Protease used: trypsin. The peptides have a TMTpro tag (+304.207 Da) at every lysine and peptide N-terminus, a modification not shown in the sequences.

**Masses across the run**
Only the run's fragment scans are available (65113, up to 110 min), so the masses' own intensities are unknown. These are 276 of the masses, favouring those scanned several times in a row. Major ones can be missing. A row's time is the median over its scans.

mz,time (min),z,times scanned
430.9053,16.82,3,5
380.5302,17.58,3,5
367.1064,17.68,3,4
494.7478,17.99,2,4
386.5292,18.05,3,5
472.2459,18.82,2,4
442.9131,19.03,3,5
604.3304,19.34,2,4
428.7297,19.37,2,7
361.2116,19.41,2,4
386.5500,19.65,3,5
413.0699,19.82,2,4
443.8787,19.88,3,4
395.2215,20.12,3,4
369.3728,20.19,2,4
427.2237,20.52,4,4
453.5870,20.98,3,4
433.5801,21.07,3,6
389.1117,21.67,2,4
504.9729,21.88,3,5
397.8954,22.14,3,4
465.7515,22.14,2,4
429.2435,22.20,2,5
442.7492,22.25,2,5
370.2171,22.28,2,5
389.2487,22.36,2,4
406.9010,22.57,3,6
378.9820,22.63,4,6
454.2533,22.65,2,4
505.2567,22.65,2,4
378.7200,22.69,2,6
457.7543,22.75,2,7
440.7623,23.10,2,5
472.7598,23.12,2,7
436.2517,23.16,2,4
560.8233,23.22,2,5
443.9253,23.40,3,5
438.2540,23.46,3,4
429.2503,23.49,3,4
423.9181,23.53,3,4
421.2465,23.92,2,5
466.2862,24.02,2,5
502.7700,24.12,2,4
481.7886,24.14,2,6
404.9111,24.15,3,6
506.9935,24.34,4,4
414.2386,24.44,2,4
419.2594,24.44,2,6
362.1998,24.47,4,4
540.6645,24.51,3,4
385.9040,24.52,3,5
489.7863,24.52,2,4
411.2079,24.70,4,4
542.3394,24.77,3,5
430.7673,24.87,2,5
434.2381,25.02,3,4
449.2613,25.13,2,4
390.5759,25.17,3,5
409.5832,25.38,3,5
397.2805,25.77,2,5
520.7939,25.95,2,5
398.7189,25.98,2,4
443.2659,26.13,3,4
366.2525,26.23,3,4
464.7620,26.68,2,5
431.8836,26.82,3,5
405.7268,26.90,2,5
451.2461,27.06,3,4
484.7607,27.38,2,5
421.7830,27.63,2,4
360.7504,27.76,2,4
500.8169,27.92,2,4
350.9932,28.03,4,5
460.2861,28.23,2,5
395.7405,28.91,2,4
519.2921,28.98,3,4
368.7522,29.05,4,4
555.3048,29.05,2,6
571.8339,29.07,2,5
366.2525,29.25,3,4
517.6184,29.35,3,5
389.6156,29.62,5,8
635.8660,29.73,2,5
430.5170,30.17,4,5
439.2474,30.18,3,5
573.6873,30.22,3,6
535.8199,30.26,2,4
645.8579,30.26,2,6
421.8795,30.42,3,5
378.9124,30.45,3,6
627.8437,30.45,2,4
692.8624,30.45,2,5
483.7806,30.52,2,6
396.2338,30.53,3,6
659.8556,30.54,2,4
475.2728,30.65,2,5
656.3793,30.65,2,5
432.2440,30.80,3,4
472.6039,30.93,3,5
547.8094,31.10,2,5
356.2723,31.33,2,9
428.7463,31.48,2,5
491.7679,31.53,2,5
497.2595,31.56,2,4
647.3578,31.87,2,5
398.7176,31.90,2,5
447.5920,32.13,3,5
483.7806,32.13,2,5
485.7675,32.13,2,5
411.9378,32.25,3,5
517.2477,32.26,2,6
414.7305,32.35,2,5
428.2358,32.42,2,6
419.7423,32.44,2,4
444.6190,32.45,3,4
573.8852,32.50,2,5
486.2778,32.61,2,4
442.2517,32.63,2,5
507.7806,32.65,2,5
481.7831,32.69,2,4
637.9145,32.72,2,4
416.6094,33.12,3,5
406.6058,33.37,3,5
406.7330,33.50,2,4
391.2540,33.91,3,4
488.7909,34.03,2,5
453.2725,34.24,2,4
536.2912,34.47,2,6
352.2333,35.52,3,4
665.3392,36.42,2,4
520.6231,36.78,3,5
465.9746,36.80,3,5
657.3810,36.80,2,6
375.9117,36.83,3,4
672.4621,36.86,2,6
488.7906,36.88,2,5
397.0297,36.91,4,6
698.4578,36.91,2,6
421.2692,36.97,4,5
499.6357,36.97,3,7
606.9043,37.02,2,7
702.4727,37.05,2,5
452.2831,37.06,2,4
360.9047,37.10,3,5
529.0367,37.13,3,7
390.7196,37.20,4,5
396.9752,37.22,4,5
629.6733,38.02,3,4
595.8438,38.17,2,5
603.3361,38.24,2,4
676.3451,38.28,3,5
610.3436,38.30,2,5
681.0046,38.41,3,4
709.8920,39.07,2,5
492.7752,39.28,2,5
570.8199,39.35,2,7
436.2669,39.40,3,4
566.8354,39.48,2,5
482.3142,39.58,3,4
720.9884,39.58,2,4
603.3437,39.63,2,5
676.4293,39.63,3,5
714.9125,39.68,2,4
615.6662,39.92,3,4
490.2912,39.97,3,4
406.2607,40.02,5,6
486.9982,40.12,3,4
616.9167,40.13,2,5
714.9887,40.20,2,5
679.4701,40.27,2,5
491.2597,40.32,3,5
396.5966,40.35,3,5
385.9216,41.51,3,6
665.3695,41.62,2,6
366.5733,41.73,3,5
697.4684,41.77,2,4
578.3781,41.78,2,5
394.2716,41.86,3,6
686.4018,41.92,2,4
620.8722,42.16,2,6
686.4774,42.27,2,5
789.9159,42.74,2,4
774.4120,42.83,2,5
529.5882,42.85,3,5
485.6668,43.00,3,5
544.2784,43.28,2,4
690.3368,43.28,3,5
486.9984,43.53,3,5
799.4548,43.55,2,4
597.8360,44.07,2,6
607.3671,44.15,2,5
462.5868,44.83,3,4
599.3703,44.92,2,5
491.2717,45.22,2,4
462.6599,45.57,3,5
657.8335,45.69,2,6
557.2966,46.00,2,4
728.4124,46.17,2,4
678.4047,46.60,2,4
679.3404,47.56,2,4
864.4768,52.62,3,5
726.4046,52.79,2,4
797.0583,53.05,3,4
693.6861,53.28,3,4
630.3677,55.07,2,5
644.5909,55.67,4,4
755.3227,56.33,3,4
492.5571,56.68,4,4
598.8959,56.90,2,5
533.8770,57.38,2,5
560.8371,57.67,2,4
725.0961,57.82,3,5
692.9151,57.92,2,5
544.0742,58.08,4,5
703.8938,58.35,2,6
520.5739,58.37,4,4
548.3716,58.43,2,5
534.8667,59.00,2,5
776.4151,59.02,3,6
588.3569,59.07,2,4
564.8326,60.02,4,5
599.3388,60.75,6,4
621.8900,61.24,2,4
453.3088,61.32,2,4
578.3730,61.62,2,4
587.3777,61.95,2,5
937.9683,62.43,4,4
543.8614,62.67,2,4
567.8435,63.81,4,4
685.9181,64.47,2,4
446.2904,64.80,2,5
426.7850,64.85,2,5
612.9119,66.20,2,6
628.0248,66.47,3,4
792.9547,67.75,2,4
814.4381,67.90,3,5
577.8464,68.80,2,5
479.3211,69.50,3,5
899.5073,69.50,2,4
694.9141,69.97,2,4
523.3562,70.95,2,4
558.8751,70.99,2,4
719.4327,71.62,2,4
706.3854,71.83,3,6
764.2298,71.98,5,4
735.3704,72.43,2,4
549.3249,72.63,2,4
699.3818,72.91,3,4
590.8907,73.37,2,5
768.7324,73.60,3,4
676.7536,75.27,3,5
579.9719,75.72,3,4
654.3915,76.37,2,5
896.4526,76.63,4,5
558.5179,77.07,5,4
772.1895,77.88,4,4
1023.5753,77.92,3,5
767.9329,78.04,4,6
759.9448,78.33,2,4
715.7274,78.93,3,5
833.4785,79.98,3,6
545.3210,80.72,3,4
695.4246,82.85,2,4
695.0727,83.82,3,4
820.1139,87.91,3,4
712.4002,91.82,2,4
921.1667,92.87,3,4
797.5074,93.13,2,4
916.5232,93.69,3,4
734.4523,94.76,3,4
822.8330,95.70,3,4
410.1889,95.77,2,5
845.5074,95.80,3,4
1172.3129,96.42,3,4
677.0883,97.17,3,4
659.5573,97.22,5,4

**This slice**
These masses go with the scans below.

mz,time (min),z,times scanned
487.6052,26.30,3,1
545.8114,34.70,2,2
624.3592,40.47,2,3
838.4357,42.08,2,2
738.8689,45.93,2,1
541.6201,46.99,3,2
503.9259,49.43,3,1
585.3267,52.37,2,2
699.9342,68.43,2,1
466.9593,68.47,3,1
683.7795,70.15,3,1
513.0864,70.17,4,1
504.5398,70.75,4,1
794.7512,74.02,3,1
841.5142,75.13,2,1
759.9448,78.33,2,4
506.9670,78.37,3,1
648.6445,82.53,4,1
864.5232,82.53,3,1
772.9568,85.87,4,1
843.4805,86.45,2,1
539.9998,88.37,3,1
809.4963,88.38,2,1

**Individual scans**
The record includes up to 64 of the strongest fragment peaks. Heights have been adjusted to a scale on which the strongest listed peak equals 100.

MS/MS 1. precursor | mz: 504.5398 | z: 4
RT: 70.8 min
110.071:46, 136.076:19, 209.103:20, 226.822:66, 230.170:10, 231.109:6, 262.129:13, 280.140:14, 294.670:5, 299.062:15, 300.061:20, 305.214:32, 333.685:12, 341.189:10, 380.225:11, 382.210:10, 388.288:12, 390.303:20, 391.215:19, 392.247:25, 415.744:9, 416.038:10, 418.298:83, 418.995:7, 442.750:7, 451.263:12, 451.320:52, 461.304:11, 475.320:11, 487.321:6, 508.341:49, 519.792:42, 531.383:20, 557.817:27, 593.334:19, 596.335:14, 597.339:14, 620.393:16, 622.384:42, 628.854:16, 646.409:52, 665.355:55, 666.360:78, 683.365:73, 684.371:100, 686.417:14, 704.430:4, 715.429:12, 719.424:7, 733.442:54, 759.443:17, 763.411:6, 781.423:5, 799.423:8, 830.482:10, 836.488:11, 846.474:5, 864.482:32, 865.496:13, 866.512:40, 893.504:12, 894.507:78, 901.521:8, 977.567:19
Peak labels:
mz,ion
110.07,imm(H)
209.10,internal HA
280.14,internal HAA
305.21,intact tag
380.23,y4^2+
390.30,a1
415.74,y5^2+
418.30,b1
442.75,y6-NH3^2+
451.26,y6^2+
451.32,y1
508.34,y2
519.79,y7^2+
531.38,b2
557.82,b7^2+
593.33,b8^2+
622.38,y3
628.85,b9^2+
646.41,b3
715.43,b4-H2O
733.44,b4
759.44,y4
799.42,y12^2+
830.48,y5
836.49,a5
846.47,b5-H2O
864.48,b5
901.52,y6
977.57,b6
Proposed peptide: IIDSMIHAAHNGK
Probability correct: 99%

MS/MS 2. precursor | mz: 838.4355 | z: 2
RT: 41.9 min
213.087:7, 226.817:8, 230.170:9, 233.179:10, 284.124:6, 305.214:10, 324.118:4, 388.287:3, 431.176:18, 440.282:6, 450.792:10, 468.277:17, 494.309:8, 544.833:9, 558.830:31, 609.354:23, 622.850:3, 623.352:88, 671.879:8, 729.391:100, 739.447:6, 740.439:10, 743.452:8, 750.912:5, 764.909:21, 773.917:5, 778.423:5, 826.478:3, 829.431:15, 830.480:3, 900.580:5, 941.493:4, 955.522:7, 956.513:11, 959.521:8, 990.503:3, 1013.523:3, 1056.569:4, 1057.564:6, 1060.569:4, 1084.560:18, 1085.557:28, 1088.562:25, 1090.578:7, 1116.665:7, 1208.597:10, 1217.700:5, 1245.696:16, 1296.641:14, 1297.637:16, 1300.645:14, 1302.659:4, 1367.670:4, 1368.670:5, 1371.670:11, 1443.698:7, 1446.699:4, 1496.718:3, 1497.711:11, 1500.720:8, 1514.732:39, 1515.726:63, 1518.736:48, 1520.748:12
Peak labels:
mz,ion
284.12,internal PDA
305.21,intact tag
431.18,y4
440.28,a1
468.28,b1
558.83,b4^2+
623.35,b5^2+
671.88,b6^2+
729.39,b7^2+
764.91,b8^2+
778.42,internal KSEE
829.43,precursor-H2O^2+
900.58,b2
1208.60,y8
1217.70,a5
1245.70,b5
Proposed peptide: YKSEEPDAE
Probability correct: 99%

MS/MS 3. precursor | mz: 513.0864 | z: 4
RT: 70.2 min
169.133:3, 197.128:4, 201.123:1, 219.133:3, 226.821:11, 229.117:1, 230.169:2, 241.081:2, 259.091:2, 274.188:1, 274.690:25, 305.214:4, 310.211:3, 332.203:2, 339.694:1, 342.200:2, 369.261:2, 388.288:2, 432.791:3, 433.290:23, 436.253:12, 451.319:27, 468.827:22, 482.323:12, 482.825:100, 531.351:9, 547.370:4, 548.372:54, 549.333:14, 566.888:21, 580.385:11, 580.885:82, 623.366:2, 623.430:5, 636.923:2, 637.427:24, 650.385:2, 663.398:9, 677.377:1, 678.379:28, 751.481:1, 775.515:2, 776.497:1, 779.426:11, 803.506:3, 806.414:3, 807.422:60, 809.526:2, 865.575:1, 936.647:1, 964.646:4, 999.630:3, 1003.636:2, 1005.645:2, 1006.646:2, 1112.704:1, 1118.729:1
Peak labels:
mz,ion
169.13,internal VP-CO
197.13,internal VP
201.12,internal ID-CO
229.12,internal ID
274.69,y2^2+
305.21,intact tag
310.21,internal PVL
332.20,y3^2+
342.20,internal LID
369.26,b1^2+
433.29,b3^2+
451.32,y1
482.83,b4^2+
531.35,b5^2+
548.37,y2
580.89,b6^2+
637.43,b7^2+
663.40,y3
751.48,b9^2+
865.58,b3
936.65,a4
964.65,b4
Proposed peptide: KAGVPVLIDPK
Probability correct: 99%

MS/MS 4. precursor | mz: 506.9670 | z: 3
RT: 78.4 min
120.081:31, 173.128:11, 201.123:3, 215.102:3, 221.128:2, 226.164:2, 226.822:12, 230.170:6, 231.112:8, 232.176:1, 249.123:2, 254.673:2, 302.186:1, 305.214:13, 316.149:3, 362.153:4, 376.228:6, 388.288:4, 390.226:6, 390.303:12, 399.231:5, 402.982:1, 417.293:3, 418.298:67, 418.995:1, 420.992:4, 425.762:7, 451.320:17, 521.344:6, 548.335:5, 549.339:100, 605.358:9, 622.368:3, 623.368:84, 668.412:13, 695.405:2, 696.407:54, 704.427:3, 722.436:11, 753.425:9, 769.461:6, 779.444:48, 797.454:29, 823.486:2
Peak labels:
mz,ion
120.08,imm(F)
173.13,internal TV-CO
201.12,internal TV
215.10,internal VD
221.13,internal FT-CO
226.16,y1^2+
231.11,internal FT-H2O
249.12,internal FT
254.67,y2^2+
305.21,intact tag
316.15,internal TVD
390.30,a1
418.30,b1
451.32,y1
521.34,a2
549.34,b2
605.36,y3-H2O
623.37,y3
668.41,a3
696.41,b3
704.43,y4-H2O
722.44,y4
769.46,a4
779.44,b4-H2O
797.45,b4
823.49,y5
Proposed peptide: LMFTVDGK
Probability correct: 99%

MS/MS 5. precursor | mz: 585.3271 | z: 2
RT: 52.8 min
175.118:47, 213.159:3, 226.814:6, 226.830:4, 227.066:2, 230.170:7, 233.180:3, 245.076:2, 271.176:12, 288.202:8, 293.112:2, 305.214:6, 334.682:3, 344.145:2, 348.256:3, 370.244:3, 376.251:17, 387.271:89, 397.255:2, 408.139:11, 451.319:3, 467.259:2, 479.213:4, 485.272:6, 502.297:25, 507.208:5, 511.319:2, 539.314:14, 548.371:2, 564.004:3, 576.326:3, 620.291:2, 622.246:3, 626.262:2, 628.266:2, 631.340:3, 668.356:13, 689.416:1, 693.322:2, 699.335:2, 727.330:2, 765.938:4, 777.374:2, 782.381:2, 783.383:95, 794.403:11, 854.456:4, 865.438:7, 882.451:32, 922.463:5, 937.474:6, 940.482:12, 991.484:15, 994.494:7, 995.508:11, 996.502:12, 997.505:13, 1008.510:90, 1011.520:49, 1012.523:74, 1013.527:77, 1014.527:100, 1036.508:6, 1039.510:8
Peak labels:
mz,ion
175.12,y1
271.18,y2-NH3
288.20,y2
305.21,intact tag
344.15,internal EDV
348.26,a1
370.24,y3-NH3
376.25,b1
387.27,y3
408.14,internal YED
485.27,y4-NH3
502.30,y4
507.21,internal YEDV
511.32,a2
539.31,b2
576.33,precursor-H2O^2+
631.34,y5
668.36,b3
777.37,y6-NH3
783.38,b4
794.40,y6
854.46,a5
882.45,b5
Proposed peptide: AYEDVIR
Probability correct: 99%

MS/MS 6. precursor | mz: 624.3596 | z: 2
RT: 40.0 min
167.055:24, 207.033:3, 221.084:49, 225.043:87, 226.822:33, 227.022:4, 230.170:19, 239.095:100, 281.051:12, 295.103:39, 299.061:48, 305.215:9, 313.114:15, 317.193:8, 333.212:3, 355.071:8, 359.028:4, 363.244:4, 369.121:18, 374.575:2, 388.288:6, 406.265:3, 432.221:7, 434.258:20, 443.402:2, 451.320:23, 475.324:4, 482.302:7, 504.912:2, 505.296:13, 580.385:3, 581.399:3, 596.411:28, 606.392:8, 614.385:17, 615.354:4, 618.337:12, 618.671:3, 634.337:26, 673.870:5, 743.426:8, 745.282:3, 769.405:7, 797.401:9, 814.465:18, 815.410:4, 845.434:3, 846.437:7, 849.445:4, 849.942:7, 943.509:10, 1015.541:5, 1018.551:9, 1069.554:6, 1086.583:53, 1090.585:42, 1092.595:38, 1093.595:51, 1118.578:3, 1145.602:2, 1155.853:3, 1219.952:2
Peak labels: nothing assigned
Proposed peptide: none found

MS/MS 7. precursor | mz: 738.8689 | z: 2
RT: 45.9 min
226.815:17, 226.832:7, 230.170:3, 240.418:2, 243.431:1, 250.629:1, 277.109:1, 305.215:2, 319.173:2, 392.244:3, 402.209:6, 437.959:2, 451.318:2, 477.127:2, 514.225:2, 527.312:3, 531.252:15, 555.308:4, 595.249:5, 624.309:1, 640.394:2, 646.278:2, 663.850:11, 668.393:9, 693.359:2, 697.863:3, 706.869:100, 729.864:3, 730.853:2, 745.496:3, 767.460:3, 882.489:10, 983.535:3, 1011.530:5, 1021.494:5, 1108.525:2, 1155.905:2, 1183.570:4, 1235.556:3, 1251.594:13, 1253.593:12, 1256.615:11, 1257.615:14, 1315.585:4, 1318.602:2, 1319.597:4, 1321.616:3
Peak labels:
mz,ion
305.22,intact tag
319.17,y3
392.24,b1
402.21,y4-CH4SO
527.31,a2
531.25,y5-CH4SO
555.31,b2
595.25,y5
640.39,a3
646.28,y6-CH4SO
668.39,b3
706.87,precursor-CH4SO^2+
729.86,precursor-H2O^2+
767.46,b4
882.49,b5
983.54,a6
1011.53,b6
1021.49,y9-CH4SO
Proposed peptide: SYIVDEM[+15.9949]GSR
Probability correct: 99%

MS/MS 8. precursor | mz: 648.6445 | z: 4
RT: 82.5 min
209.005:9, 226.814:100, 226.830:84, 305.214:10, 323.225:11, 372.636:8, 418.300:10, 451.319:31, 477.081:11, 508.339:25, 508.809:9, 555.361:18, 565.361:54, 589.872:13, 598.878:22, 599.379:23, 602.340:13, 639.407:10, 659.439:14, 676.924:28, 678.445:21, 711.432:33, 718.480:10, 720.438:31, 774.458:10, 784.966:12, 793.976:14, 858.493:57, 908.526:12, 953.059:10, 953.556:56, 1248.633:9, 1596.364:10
Peak labels:
mz,ion
305.21,intact tag
451.32,y1
508.34,y2
555.36,b5^2+
565.36,y3
589.87,b6-H2O^2+
598.88,b6^2+
599.38,b6^2+ isotope
639.41,b7-H2O^2+
676.92,b8^2+
678.45,y4
711.43,b9-H2O^2+
720.44,b9^2+
784.97,b10-H2O^2+
793.98,b10^2+
858.49,b11^2+
Proposed peptide: KTGTLSVGSFEVVIGGK
Probability correct: 99%

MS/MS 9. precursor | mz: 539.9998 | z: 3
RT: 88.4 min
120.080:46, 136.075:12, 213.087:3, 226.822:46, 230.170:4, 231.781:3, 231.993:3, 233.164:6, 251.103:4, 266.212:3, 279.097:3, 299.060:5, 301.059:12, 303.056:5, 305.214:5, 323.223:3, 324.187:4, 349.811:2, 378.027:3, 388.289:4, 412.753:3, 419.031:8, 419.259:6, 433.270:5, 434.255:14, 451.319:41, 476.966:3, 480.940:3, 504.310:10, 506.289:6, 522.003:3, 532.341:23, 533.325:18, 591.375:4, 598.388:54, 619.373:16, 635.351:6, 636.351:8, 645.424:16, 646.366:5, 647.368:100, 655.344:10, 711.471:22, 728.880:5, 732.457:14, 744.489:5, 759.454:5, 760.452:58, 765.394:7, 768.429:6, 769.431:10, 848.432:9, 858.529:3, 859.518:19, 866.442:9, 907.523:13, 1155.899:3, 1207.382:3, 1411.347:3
Peak labels:
mz,ion
120.08,imm(F)
305.21,intact tag
434.26,b1
451.32,y1
533.33,b2
598.39,y2
619.37,a3
647.37,b3
711.47,y3
732.46,a4
760.45,b4
907.52,b5
Proposed peptide: EVNLFLFK
Probability correct: 99%

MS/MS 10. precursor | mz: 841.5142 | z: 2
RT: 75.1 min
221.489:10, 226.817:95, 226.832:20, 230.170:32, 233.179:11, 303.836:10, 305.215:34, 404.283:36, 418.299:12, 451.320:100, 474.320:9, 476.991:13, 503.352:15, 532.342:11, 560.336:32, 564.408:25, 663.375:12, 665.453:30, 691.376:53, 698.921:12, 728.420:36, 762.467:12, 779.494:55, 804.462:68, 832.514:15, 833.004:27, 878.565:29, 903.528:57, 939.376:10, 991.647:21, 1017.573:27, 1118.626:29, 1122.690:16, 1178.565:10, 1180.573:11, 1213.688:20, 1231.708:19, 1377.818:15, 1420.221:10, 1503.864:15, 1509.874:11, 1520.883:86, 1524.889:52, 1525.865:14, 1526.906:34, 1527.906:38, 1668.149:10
Peak labels:
mz,ion
305.22,intact tag
451.32,y1
532.34,a3
560.34,b3
564.41,y2
665.45,y3
691.38,b4
762.47,y4-NH3
779.49,y4
804.46,b5
832.51,precursor-H2O^2+
833.00,precursor-NH3^2+
878.57,y5
903.53,b6
991.65,y6
1017.57,b7
1118.63,b8
1122.69,y7
1213.69,b9-H2O
1231.71,b9
Proposed peptide: PGTMLVNTIK
Probability correct: 99%

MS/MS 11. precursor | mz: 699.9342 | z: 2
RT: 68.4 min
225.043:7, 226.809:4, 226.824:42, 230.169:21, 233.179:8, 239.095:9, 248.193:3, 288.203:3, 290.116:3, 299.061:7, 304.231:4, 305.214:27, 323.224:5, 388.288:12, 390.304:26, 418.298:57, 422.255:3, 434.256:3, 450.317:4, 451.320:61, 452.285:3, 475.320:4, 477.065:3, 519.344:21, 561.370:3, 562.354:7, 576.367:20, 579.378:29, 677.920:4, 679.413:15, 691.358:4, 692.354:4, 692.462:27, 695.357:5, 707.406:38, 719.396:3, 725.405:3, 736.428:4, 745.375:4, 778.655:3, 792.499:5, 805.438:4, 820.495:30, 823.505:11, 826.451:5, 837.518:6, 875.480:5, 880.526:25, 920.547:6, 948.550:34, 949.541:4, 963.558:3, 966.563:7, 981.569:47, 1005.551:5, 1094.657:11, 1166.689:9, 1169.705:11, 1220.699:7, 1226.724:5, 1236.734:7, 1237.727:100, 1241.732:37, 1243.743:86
Peak labels:
mz,ion
290.12,internal TGM
305.21,intact tag
390.30,a1
418.30,b1
451.32,y1
519.34,b2
561.37,y2-H2O
562.35,y2-NH3
576.37,b3
579.38,y2
679.41,a4
692.46,y3
707.41,b4
792.50,a5
820.50,b5
823.51,y4
880.53,y5
948.55,b6
963.56,y6-H2O
981.57,y6
Proposed peptide: ITGMLQK
Probability correct: 99%

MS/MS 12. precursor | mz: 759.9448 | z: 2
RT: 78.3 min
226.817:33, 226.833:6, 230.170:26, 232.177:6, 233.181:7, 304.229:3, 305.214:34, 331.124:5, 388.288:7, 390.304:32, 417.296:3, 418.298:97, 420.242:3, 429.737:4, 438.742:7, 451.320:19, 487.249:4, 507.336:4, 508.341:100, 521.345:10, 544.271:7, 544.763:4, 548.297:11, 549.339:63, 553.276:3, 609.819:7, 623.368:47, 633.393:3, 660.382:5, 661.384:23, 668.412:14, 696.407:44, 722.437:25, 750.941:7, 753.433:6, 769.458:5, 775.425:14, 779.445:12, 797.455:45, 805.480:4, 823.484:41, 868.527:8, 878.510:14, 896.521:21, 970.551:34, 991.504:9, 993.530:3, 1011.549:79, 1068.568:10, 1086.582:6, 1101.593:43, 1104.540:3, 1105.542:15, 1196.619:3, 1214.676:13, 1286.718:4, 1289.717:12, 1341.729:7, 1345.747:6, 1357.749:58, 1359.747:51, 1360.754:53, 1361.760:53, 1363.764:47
The same neutral mass as scan 4, at another charge and at about the same time. Shared peaks include that scan's b1, b2, b3, b4, y1, y3, y4 and y5.
Peak labels:
mz,ion
305.21,intact tag
390.30,a1
418.30,b1
451.32,y1
508.34,y2
521.35,a2
549.34,b2
623.37,y3
668.41,a3
696.41,b3
722.44,y4
750.94,precursor-H2O^2+
769.46,a4
779.45,b4-H2O
797.46,b4
805.48,y5-H2O
823.48,y5
868.53,a5
878.51,b5-H2O
896.52,b5
970.55,y6
993.53,b6-H2O
1011.55,b6
1068.57,b7
1101.59,y7
Proposed peptide: LMFTVDGK
Probability correct: 99%

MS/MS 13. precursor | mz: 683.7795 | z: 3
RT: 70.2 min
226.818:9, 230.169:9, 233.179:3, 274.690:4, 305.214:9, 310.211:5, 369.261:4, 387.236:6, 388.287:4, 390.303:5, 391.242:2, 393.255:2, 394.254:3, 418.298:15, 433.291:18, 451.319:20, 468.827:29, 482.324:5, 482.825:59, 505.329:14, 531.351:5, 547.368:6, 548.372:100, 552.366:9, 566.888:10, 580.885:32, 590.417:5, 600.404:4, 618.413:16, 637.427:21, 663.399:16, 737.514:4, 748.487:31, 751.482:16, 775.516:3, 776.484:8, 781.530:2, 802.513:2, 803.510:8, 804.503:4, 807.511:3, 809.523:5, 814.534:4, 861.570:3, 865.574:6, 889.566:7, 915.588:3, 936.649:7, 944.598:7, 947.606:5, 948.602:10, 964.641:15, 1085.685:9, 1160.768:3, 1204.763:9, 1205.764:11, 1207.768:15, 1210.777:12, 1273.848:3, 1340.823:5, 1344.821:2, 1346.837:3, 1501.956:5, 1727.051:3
Same neutral mass as scan 3, at another charge and at about the same time. Recurring here: that scan's b5^2+, b6^2+, b7^2+, b9^2+, y1, y2, y2^2+ and y3.
Peak labels:
mz,ion
274.69,y2^2+
305.21,intact tag
310.21,internal PVL
369.26,b1^2+
433.29,b3^2+
451.32,y1
482.83,b4^2+
531.35,b5^2+
548.37,y2
580.89,b6^2+
637.43,b7^2+
663.40,y3
737.51,b1
751.48,b9^2+
776.48,y4
865.57,b3
889.57,y5
936.65,a4
964.64,b4
1085.69,y7
1160.77,b6
1273.85,b7
1501.96,b9
Proposed peptide: KAGVPVLIDPK
Probability correct: 99%
Another precursor seems to contribute: ISLPVTK [z=2] - b2 505.33, y2 552.37, b3 618.41, y4 748.49, b5 814.53, y5 861.57, b6 915.59, y6 948.60

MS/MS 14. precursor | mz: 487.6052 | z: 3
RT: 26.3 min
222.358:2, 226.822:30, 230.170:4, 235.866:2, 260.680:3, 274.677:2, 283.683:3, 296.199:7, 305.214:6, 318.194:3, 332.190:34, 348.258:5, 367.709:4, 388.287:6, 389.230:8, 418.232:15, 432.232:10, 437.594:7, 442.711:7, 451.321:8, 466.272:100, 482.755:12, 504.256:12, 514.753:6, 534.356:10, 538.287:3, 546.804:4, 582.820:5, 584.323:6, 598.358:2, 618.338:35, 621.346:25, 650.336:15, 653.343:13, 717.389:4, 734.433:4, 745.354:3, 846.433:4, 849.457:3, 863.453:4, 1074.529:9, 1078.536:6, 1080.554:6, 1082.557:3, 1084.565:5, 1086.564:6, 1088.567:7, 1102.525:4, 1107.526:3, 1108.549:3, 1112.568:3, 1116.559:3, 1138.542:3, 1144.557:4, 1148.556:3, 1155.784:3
Peak labels:
mz,ion
274.68,b2^2+
305.21,intact tag
332.19,b3^2+
367.71,b4^2+
432.23,b5^2+
451.32,y1
466.27,precursor-CH4SO^3+
534.36,y2-CH4SO
598.36,y2
717.39,b4-NH3
734.43,y4-CH4SO
846.43,b5-NH3
863.45,b5
Proposed peptide: RSDAEM[+15.9949]K
Probability correct: 90%

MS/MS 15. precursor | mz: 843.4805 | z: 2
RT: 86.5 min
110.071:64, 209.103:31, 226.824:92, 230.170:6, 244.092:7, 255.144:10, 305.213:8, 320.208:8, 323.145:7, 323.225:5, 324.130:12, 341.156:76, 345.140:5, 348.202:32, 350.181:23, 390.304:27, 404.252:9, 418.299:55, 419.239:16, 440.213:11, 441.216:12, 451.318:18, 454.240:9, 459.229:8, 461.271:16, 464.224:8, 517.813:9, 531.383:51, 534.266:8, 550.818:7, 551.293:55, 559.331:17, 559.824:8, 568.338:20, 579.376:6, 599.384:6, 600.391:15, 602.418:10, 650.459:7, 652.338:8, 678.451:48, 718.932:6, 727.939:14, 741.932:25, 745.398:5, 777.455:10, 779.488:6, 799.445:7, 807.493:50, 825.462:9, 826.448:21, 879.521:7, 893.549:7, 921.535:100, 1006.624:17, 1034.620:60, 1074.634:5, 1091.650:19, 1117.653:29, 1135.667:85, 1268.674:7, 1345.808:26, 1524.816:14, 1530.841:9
Peak labels:
mz,ion
110.07,imm(H)
209.10,internal HA
244.09,internal EN
305.21,intact tag
323.15,y3-H2O
324.13,y3-NH3
341.16,y3
348.20,internal PLH
390.30,a1
418.30,b1
419.24,internal PLHA
454.24,y4
531.38,b2
534.27,y5-NH3
551.29,y5
650.46,a3
652.34,y6
678.45,b3
741.93,b10^2+
777.46,b11^2+
807.49,b4
921.54,b5
1006.62,a6
1034.62,b6
1117.65,b7-H2O
1135.67,b7
1268.67,y11
1345.81,b9
Proposed peptide: ILFENLTPLHAN
Probability correct: 99%

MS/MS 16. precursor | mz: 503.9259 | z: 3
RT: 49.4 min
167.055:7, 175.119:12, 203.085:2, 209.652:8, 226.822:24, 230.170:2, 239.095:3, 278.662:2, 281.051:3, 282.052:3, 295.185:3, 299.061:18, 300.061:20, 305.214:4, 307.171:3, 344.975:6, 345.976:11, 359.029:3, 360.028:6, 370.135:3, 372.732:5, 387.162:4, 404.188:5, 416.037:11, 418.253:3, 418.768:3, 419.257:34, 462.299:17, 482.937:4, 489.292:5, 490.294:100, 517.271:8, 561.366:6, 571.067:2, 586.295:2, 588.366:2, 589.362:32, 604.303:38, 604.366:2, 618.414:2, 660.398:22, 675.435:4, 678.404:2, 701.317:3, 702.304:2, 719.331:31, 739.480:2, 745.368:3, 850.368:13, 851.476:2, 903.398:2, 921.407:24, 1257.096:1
Peak labels:
mz,ion
175.12,y1
203.09,internal AM
305.21,intact tag
387.16,y3-NH3
404.19,y3
419.26,b1
462.30,a2
490.29,b2
517.27,y4
561.37,a3
586.30,y5-H2O
589.36,b3
604.30,y5
660.40,b4
701.32,y6-H2O
702.30,y6-NH3
719.33,y6
850.37,y7
903.40,y8-H2O
921.41,y8
Proposed peptide: NAVAMDSLNDR
Probability correct: 99%

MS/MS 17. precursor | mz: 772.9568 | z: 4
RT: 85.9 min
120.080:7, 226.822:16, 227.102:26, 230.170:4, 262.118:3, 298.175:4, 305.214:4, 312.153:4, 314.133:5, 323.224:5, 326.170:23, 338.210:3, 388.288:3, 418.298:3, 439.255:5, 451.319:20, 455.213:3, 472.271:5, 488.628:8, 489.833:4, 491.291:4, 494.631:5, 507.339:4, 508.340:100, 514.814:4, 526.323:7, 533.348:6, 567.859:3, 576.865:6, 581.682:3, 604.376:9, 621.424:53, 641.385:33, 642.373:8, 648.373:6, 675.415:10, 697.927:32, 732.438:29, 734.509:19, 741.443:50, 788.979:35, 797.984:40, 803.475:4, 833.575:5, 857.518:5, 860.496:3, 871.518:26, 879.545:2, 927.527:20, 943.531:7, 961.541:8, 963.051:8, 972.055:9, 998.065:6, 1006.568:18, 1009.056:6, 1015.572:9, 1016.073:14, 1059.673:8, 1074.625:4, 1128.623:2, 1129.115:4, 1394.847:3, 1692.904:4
Peak labels:
mz,ion
120.08,imm(F)
227.10,internal PE
262.12,internal FN
305.21,intact tag
314.13,internal SPE
326.17,internal PEV
418.30,b1
439.26,internal PEVI
451.32,y1
489.83,b4^2+
508.34,y2
533.35,b5^2+
567.86,b6-H2O^2+
576.87,b6^2+
621.42,y3
641.39,b7^2+
697.93,b8^2+
732.44,b9-H2O^2+
734.51,y4
741.44,b9^2+
788.98,b10-H2O^2+
797.98,b10^2+
833.58,y5
871.52,b11^2+
963.05,b13-H2O^2+
972.06,b13^2+
1006.57,b14-H2O^2+
1015.57,b14^2+
1016.07,b14^2+ isotope
1059.67,y7
1128.62,b16^2+
1129.12,b16^2+ isotope
1394.85,b8
Proposed peptide: LKGASSEISLFNSSPEVILGK
Probability correct: 99%

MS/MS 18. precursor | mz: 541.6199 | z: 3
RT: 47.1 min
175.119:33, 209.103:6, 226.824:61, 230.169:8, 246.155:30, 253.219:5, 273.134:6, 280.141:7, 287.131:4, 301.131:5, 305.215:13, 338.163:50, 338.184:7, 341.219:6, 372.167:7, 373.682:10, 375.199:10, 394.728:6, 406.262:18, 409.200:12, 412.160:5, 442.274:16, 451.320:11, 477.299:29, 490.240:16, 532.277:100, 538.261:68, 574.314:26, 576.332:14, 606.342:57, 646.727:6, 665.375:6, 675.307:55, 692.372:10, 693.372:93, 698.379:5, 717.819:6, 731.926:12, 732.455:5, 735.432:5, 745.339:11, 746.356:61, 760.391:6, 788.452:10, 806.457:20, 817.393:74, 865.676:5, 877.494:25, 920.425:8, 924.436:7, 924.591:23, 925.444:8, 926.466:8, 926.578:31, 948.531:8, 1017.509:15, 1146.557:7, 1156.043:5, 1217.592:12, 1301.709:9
Peak labels:
mz,ion
175.12,y1
209.10,internal AH
246.16,y2
273.13,internal HY-CO
280.14,internal AAH
301.13,internal HY
305.22,intact tag
338.16,y5^2+
372.17,internal AHY
373.68,y6^2+
375.20,y3
406.26,b1
409.20,y7^2+
477.30,b2
538.26,y4
606.34,b3
665.38,a4
693.37,b4
746.36,y6
788.45,b5-H2O
806.46,b5
817.39,y7
877.49,b6
948.53,b7
1017.51,y9
1146.56,y10
1217.59,y11
Proposed peptide: TAESIAAHYEAR
Probability correct: 99%

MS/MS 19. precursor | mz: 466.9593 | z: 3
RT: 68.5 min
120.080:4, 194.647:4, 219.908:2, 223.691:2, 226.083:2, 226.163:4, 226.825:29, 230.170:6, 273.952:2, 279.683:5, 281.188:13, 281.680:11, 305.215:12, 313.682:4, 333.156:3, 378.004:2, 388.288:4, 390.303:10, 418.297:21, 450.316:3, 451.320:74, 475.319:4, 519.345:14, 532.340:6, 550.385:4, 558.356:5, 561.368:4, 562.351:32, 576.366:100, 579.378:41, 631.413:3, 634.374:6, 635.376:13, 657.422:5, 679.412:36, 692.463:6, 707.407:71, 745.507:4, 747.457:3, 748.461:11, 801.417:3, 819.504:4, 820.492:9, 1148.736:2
The same neutral mass as scan 11, in a different charge state and at about the same time. Recurring here: that scan's b1, b2, b3, b4, b5, y1, y2 and y3.
Peak labels:
mz,ion
226.16,y1^2+
281.68,y2-NH3^2+
305.22,intact tag
390.30,a1
418.30,b1
451.32,y1
519.35,b2
558.36,b3-H2O
561.37,y2-H2O
562.35,y2-NH3
576.37,b3
579.38,y2
679.41,a4
692.46,y3
707.41,b4
820.49,b5
Proposed peptide: ITGMLQK
Probability correct: 99%

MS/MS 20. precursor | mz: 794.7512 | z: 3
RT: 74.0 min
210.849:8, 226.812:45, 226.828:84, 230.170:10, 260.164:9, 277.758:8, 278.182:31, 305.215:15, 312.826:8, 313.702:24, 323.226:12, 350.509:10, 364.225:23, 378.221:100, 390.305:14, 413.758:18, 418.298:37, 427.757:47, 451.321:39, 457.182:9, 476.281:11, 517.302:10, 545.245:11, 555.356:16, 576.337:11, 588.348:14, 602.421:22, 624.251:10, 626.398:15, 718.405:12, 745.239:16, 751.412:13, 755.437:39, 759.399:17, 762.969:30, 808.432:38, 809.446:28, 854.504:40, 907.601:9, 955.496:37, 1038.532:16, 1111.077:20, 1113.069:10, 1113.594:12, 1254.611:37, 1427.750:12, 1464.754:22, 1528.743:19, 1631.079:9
Peak labels:
mz,ion
278.18,b2^2+
305.22,intact tag
313.70,b3^2+
378.22,b4^2+
390.31,a1
418.30,b1
427.76,b5^2+
476.28,b6^2+
517.30,y4
555.36,b2
576.34,b8^2+
588.35,y5
626.40,b3
751.41,y6
755.44,b4
808.43,y7
854.50,b5
955.50,y8
1038.53,y9-CH4SO
1254.61,y11-CH4SO
1427.75,b10
1464.75,y13-CH4SO
1528.74,y13
Proposed peptide: IHAEVPLSEM[+15.9949]FGYATQLR
Probability correct: 99%

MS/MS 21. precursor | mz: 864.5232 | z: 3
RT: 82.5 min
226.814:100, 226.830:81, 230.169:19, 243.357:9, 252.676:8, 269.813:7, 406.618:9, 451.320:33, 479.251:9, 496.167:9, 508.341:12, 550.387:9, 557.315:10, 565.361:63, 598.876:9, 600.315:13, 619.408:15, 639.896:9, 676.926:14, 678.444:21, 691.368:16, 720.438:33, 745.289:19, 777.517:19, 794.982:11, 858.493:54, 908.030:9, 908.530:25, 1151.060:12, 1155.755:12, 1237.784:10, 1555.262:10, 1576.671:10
The same neutral mass as scan 8, in a different charge state and at about the same time. Recurring here: that scan's b6^2+, b8^2+, b9^2+, b11^2+, y1, y2, y3 and y4.
Peak labels:
mz,ion
451.32,y1
508.34,y2
565.36,y3
598.88,b6^2+
639.90,b7-NH3^2+
676.93,b8^2+
678.44,y4
720.44,b9^2+
777.52,y5
858.49,b11^2+
908.03,b12^2+
Proposed peptide: KTGTLSVGSFEVVIGGK
Probability correct: 99%

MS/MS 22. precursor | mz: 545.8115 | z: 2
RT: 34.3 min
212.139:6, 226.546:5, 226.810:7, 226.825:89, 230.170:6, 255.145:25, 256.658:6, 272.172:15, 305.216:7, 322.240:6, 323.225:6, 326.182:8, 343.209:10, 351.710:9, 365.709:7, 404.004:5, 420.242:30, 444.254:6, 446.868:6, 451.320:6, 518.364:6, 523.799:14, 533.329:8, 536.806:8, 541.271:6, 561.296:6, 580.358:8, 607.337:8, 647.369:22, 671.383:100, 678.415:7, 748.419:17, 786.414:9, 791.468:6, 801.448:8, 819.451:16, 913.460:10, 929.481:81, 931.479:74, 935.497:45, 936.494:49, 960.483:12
Peak labels:
mz,ion
255.15,y2-NH3
272.17,y2
305.22,intact tag
326.18,y3-NH3
343.21,y3
420.24,b1
444.25,y4
533.33,b2
536.81,precursor-H2O^2+
541.27,y5-NH3
647.37,b3
671.38,y6
748.42,b4
801.45,b5-H2O
819.45,b5
Proposed peptide: DINTAPR
Probability correct: 99%

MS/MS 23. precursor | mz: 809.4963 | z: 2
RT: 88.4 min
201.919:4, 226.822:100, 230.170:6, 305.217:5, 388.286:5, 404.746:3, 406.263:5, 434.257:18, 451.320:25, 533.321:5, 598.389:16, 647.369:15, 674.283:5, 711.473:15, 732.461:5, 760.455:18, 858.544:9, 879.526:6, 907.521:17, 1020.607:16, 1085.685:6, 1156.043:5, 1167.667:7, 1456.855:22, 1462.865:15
Same neutral mass as scan 9, at another charge and at about the same time. Recurring here: scan 9's b1, b2, b3, b4, b5, y1, y2 and y3.
Peak labels:
mz,ion
305.22,intact tag
406.26,a1
434.26,b1
451.32,y1
533.32,b2
598.39,y2
647.37,b3
711.47,y3
732.46,a4
760.46,b4
858.54,y4
879.53,a5
907.52,b5
1020.61,b6
1167.67,b7
Proposed peptide: EVNLFLFK
Probability correct: 99%

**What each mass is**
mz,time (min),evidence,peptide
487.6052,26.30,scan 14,RSDAEM[+15.9949]K
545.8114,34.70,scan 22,DINTAPR
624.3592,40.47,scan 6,not assigned
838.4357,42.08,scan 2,YKSEEPDAE
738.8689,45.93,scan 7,SYIVDEM[+15.9949]GSR
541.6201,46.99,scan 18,TAESIAAHYEAR
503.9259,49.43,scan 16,NAVAMDSLNDR
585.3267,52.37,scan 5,AYEDVIR
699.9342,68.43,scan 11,ITGMLQK
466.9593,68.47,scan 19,ITGMLQK
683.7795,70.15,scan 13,KAGVPVLIDPK
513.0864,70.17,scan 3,KAGVPVLIDPK
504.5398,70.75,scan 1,IIDSMIHAAHNGK
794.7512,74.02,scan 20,IHAEVPLSEM[+15.9949]FGYATQLR
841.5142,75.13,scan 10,PGTMLVNTIK
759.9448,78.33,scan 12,LMFTVDGK
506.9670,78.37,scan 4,LMFTVDGK
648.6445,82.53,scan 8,KTGTLSVGSFEVVIGGK
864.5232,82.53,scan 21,KTGTLSVGSFEVVIGGK
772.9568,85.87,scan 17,LKGASSEISLFNSSPEVILGK
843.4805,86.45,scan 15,ILFENLTPLHAN
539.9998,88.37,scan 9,EVNLFLFK
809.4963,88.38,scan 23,EVNLFLFK